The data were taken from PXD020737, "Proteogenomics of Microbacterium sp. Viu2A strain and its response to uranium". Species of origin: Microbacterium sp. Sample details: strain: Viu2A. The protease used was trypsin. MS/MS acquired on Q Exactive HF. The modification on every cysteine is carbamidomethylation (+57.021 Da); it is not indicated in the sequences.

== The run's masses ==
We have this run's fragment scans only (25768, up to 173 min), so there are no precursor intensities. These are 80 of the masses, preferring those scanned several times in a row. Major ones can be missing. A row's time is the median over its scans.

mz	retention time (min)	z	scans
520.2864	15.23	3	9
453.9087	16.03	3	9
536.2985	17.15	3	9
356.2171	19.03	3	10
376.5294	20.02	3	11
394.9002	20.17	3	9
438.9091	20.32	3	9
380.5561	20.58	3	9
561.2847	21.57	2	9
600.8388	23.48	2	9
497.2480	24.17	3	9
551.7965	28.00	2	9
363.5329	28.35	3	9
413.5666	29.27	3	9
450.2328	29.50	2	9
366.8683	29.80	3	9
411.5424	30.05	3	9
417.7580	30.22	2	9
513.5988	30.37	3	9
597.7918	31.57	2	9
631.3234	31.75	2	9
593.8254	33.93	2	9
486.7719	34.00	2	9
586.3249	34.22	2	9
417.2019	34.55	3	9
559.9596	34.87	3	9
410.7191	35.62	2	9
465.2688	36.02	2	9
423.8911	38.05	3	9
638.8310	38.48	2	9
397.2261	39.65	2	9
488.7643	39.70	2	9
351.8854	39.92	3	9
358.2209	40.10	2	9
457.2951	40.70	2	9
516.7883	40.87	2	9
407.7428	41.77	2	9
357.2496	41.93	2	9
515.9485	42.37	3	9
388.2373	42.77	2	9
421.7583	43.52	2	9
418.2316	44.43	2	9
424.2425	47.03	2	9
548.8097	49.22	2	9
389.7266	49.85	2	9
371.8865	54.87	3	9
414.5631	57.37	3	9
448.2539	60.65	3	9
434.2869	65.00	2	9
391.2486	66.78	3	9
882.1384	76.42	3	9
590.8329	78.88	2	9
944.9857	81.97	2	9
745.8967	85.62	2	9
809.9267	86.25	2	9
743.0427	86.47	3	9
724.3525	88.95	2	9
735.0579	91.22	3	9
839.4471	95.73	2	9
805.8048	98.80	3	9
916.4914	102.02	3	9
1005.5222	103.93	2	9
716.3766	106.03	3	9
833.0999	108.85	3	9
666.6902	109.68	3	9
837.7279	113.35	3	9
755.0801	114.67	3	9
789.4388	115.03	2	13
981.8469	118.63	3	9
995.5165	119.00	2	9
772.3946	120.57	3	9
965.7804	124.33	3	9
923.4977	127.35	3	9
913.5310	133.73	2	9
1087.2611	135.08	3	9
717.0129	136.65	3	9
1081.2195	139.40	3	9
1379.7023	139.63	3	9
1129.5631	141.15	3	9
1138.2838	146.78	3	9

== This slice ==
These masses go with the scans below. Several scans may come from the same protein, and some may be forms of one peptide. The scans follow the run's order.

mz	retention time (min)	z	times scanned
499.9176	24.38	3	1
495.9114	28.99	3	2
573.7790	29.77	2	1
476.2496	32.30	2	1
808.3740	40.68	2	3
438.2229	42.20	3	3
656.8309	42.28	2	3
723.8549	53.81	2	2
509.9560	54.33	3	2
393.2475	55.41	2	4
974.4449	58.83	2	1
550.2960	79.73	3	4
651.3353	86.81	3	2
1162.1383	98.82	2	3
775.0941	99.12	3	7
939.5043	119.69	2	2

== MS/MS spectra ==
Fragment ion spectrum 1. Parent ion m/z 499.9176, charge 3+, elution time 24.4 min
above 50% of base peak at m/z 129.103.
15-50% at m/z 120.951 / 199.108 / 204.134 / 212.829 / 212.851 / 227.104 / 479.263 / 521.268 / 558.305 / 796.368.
Annotation: {"204.134": "y2", "479.263": "y4", "796.368": "y7", "129.103": "y1-H2O"}
First choice: QKLNAM(ox)STEFQGK - fairly confident, 90%
From: Amidophosphoribosyltransferase (purF, A0A4Y4B4J9, Microbacterium maritypicum)

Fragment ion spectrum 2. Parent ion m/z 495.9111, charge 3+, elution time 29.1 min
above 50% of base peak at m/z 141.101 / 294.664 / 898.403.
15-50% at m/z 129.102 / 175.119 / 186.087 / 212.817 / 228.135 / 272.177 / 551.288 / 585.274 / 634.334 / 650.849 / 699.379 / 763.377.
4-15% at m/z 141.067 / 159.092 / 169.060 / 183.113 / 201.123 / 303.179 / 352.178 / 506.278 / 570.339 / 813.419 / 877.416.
Annotation: {"175.119": "y1", "303.179": "y2", "294.664": "y4 2+", "352.178": "y5 2+", "898.403": "b7", "585.274": "y9-NH3 2+", "272.177": "a2", "159.092": "immonium W"}
First choice: LWPRDDDERQR - fairly confident, 90%
From: Class II fructose-bisphosphatase (glpX, A0ACD4B3B9, Microbacterium maritypicum)

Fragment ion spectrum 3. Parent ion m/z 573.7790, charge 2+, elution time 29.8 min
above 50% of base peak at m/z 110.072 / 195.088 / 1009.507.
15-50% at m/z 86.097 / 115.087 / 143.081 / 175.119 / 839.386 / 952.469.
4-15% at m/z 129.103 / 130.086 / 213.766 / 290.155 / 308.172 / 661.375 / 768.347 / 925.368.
Annotation: {"175.119": "y1", "768.347": "y6", "839.386": "y7", "952.469": "y8", "1009.507": "y9", "195.088": "b2", "308.172": "b3", "86.097": "immonium L/I", "110.072": "immonium H"}
First choice: HGLAYVSEDR - confident, 99%
From: Sugar ABC transporter ATP-binding protein (gguA, A0ACD4BAS7, Microbacterium maritypicum)

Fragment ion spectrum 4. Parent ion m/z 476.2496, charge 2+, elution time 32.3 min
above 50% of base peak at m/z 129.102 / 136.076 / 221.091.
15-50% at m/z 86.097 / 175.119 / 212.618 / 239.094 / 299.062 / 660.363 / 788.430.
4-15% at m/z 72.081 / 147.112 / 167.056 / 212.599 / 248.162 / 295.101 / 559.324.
Annotation: {"175.119": "y1", "559.324": "y5", "660.363": "y6", "788.430": "y8", "221.091": "b2", "86.097": "immonium L/I", "136.076": "immonium Y"}
First choice: YGATALAER - confident, 99%
From: HTH marR-type domain-containing protein (MLI01_21730, A0A4Y4B689, Microbacterium maritypicum)

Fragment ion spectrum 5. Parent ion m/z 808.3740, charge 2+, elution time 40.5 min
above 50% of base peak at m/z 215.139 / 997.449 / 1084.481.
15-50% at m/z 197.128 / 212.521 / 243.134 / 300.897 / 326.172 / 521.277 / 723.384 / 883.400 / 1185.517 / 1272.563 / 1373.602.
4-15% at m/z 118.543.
Annotation: {"521.277": "y4", "723.384": "y6", "883.400": "y7", "997.449": "y8", "1084.481": "y9", "1185.517": "y10", "1272.563": "y11", "1373.602": "y12", "243.134": "b2", "326.172": "b3-H2O", "215.139": "a2"}
First choice: ELTSTSNCTTFQAR - confident, 99%
From: Serine--tRNA ligase (serS, A0A4Y4B7L3, Microbacterium maritypicum)

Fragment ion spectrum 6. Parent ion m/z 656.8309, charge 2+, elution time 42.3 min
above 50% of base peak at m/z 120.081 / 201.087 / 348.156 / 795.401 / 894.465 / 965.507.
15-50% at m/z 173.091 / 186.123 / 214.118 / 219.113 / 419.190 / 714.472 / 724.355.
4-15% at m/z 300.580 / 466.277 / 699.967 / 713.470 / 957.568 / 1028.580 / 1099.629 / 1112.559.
Annotation: {"466.277": "y3", "724.355": "y5", "795.401": "y6", "894.465": "y7", "965.507": "y8", "1112.559": "y9", "201.087": "b2", "348.156": "b3", "419.190": "b4", "173.091": "a2", "219.113": "FA internal", "120.081": "immonium F"}
First choice: AEFAVAEEYRK - confident, 99%
From: Sugar ABC transporter ATP-binding protein (gguA, A0ACD4BAS7, Microbacterium maritypicum)

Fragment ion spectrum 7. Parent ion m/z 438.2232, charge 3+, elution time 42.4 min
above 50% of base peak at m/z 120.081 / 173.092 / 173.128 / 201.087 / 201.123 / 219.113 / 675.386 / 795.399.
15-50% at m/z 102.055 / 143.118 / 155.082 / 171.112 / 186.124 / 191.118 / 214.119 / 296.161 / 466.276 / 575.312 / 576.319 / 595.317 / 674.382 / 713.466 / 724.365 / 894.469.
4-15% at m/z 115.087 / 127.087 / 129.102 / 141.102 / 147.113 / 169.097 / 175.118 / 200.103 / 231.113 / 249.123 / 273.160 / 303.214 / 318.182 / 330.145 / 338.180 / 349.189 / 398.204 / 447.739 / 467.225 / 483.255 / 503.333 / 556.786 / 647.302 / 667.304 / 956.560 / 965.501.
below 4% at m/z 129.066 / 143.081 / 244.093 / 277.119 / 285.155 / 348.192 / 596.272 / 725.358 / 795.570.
The same neutral mass as scan 6, in a different charge state and at about the same time. Shared peaks include that scan's b2, y3, y5, y6, y7 and y8.
Annotation: {"147.113": "y1", "303.214": "y2", "466.276": "y3", "595.317": "y4", "724.365": "y5", "795.399": "y6", "398.204": "y6 2+", "894.469": "y7", "447.739": "y7 2+", "965.501": "y8", "483.255": "y8 2+", "556.786": "y9 2+", "201.087": "b2", "129.102": "y1-H2O", "330.145": "b3-H2O", "173.092": "a2", "318.182": "FAV internal", "102.055": "immonium E", "120.081": "immonium F"}
First choice: AEFAVAEEYRK - confident, 99%
From: Sugar ABC transporter ATP-binding protein (gguA, A0ACD4BAS7, Microbacterium maritypicum)

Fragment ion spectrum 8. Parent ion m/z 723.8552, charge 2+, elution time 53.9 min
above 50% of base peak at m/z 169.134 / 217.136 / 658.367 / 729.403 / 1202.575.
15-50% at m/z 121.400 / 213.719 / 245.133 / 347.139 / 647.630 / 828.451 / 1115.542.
Annotation: {"658.367": "y7", "729.403": "y8", "1115.542": "y12", "1202.575": "y13", "245.133": "b2", "217.136": "a2"}
First choice: LMSDGDVAGGINAAR - fairly confident, 90%
From: Class II fructose-bisphosphatase (glpX, A0ACD4B3B9, Microbacterium maritypicum)

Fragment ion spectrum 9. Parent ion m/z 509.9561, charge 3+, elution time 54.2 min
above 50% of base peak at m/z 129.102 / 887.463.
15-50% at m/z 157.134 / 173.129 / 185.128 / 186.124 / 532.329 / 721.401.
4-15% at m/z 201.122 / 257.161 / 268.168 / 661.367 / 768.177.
Annotation: {"532.329": "y4", "661.367": "y5", "887.463": "y7", "185.128": "b2", "268.168": "b3-H2O", "157.134": "a2", "173.129": "TV-CO internal", "186.124": "GK internal", "201.122": "TV internal", "257.161": "AGK internal"}
First choice: LATVAGKPEEPIFR - fairly confident, 90%
From: HAD-IIA family hydrolase (NMQ05_06760, A0ACD4BAA3, Microbacterium maritypicum)

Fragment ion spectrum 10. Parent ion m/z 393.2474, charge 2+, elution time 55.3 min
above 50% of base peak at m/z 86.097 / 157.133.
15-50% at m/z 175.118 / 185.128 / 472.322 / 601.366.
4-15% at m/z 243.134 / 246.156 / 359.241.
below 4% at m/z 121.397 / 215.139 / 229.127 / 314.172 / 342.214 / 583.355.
Annotation: {"175.118": "y1", "246.156": "y2", "359.241": "y3", "472.322": "y4", "601.366": "y5", "185.128": "b2", "314.172": "b3", "229.127": "y2-NH3", "342.214": "y3-NH3", "583.355": "y5-H2O", "157.133": "a2", "215.139": "IE-CO internal", "243.134": "IE internal", "86.097": "immonium L/I"}
First choice: AIELLAR - leaning, 70%; or AIEILAR - doubtful, 25%
Leucine and isoleucine cannot be told apart here.
From: Sugar ABC transporter ATP-binding protein (gguA, A0ACD4BAS7, Microbacterium maritypicum)

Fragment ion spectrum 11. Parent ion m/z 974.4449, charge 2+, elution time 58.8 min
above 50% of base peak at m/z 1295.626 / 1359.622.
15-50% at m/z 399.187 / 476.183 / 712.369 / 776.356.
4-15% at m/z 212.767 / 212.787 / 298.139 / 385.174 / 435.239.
Annotation: {"435.239": "y3", "776.356": "y6", "1359.622": "y12", "476.183": "b4", "1295.626": "y12-CH4SO", "298.139": "b3-H2O", "399.187": "ATPE internal"}
First choice: VTDCIPADQATPEDLM(ox)R - fairly confident, 90%
From: Sugar ABC transporter ATP-binding protein (gguA, A0ACD4BAS7, Microbacterium maritypicum)

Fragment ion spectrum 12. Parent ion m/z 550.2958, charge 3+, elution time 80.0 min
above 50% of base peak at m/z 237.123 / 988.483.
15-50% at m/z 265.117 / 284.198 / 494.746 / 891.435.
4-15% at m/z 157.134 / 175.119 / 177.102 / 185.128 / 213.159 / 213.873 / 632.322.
Annotation: {"175.119": "y1", "891.435": "y7", "988.483": "y8", "494.746": "y8 2+", "265.117": "b2", "237.123": "a2", "157.134": "IA-CO internal", "185.128": "IA internal", "213.159": "VI internal", "284.198": "VIA internal"}
First choice: TYVIALPCVDVKDR - fairly confident, 90%
From: Ferredoxin family protein (NMQ05_11790, A0ACD4B2L4, Microbacterium maritypicum)

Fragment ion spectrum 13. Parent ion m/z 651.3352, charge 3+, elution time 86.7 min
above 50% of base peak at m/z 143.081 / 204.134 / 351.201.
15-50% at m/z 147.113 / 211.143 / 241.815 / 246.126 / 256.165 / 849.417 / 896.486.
Annotation: {"147.113": "y1", "204.134": "y2", "351.201": "y3", "143.081": "b2", "256.165": "b3"}
First choice: AALSAFEELRAEQNAFGK - fairly confident, 90%
From: Serine--tRNA ligase (serS, A0A4Y4B7L3, Microbacterium maritypicum)

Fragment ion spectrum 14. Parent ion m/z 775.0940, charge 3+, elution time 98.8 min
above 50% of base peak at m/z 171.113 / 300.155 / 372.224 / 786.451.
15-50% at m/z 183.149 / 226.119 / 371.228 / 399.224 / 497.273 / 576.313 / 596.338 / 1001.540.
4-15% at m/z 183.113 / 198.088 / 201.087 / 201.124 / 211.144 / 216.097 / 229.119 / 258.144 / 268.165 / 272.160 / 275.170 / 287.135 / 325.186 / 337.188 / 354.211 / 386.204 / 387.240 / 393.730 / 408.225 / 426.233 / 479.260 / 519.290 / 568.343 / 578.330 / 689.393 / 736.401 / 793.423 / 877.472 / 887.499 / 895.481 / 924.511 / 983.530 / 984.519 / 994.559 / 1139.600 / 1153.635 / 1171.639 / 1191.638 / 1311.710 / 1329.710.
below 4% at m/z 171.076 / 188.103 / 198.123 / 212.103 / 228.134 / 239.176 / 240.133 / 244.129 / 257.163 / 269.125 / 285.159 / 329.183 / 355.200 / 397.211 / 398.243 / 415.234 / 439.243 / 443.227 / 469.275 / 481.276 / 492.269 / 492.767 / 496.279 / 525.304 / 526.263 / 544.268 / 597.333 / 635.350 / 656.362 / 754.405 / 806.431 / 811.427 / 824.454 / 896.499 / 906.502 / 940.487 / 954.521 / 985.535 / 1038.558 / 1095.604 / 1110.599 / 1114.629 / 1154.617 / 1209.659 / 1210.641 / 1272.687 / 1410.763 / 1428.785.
Annotation: {"275.170": "y2", "372.224": "y3", "519.290": "y4", "576.313": "y5", "689.393": "y6", "786.451": "y7", "393.730": "y7 2+", "887.499": "y8", "1001.540": "y9", "1114.629": "y10", "1171.639": "y11", "1272.687": "y12", "1329.710": "y13", "1428.785": "y14", "171.113": "b2", "300.155": "b3", "399.224": "b4", "496.279": "b5", "824.454": "b9", "895.481": "b10", "994.559": "b11", "1209.659": "b14", "257.163": "y2-H2O", "258.144": "y2-NH3", "354.211": "y3-H2O", "355.200": "y3-NH3", "983.530": "y9-H2O", "984.519": "y9-NH3", "492.269": "y9-H2O 2+", "492.767": "y9-NH3 2+", "1153.635": "y11-H2O", "1154.617": "y11-NH3", "1311.710": "y13-H2O", "656.362": "y13-H2O 2+", "1410.763": "y14-H2O", "954.521": "y20-NH3 2+", "806.431": "b9-H2O", "877.472": "b10-H2O", "1191.638": "b14-H2O", "272.160": "a3", "371.228": "a4", "183.149": "PL-CO internal", "188.103": "NT-CO internal", "198.088": "NT-H2O internal", "198.123": "PQ-CO internal", "201.087": "AE internal", "201.124": "EV-CO internal", "211.144": "PL internal", "216.097": "NT internal", "226.119": "PQ internal", "228.134": "IN internal", "229.119": "EV internal", "268.165": "PLG internal", "287.135": "GGTA internal", "325.186": "PLGG internal", "329.183": "INT internal", "386.204": "TGIN internal", "397.211": "AEVP internal", "415.234": "PLGF internal", "426.233": "INTP internal", "497.273": "PLGGTA internal"}
First choice: VAEVPLGGTAVGTGINTPLGFPQK - confident, 99%
From: Fumarate hydratase class II (fumC, A0AAD3X3T4, Microbacterium maritypicum)

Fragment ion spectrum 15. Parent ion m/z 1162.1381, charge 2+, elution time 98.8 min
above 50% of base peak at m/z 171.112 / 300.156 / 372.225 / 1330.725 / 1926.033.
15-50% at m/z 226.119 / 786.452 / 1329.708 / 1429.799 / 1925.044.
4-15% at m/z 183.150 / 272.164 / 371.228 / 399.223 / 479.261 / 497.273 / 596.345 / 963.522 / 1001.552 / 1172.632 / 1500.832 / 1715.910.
The same neutral mass as scan 14, in a different charge state and at about the same time. Shared peaks include that scan's b2, b3, b4, y3, y7, y9 and y13.
Annotation: {"372.225": "y3", "786.452": "y7", "1001.552": "y9", "1329.708": "y13", "1925.044": "y20", "171.112": "b2", "300.156": "b3", "399.223": "b4", "272.164": "a3", "371.228": "a4", "226.119": "PQ internal", "497.273": "PLGGTA internal"}
First choice: VAEVPLGGTAVGTGINTPLGFPQK - fairly confident, 90%
From: Fumarate hydratase class II (fumC, A0AAD3X3T4, Microbacterium maritypicum)

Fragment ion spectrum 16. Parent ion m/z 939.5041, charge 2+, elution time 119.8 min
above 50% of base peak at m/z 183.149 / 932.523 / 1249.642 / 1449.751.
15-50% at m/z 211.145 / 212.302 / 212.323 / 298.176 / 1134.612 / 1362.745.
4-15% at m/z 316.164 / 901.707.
Annotation: {"932.523": "y8", "1134.612": "y10", "1249.642": "y11", "1362.745": "y12", "1449.751": "y13", "316.164": "b3", "183.149": "PI-CO internal", "211.145": "PI internal", "298.176": "PIS internal"}
First choice: AFPISIDTTPYLELAAR - fairly confident, 90%
From: Trehalose-6-phosphate synthase (F6W70_07170, A0A4Y4B6B2, Microbacterium maritypicum)

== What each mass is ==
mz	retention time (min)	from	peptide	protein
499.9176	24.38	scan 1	QKLNAM(ox)STEFQGK	purF
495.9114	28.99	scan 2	LWPRDDDERQR	glpX
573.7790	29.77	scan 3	HGLAYVSEDR	gguA
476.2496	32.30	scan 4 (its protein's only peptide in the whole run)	YGATALAER	HTH marR-type domain-containing protein (A0A4Y4B689) (rests on one peptide)
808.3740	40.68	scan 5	ELTSTSNCTTFQAR	serS
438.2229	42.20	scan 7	AEFAVAEEYRK	gguA
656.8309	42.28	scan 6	AEFAVAEEYRK	gguA
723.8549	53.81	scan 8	LMSDGDVAGGINAAR	glpX
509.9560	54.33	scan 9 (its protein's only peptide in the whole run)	LATVAGKPEEPIFR	HAD-IIA family hydrolase (A0ACD4BAA3) (rests on one peptide)
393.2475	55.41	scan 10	AIELLAR (I or L uncertain)	gguA
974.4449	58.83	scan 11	VTDCIPADQATPEDLM(ox)R	gguA
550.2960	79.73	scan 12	TYVIALPCVDVKDR	Ferredoxin family protein (A0ACD4B2L4)
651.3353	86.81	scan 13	AALSAFEELRAEQNAFGK	serS
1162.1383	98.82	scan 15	VAEVPLGGTAVGTGINTPLGFPQK	fumC
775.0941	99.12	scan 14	VAEVPLGGTAVGTGINTPLGFPQK	fumC
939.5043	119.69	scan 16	AFPISIDTTPYLELAAR	Trehalose-6-phosphate synthase (A0A4Y4B6B2)

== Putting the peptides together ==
- Scans 2 and 8: 2 peptides of Class II fructose-bisphosphatase (glpX, A0ACD4B3B9, Microbacterium maritypicum). These scans cover residues 196-210 and 245-255 of its 328 residues.
- Scans 3, 6, 7, 10 and 11: 4 peptides of Sugar ABC transporter ATP-binding protein (gguA, A0ACD4BAS7, Microbacterium maritypicum). These scans cover residues 124-130, 341-350, 383-393 and 486-502 of its 513 residues.
- Scans 5 and 13: 2 peptides of Serine--tRNA ligase (serS, A0A4Y4B7L3, Microbacterium maritypicum). These scans cover residues 40-57 and 346-359 of its 438 residues.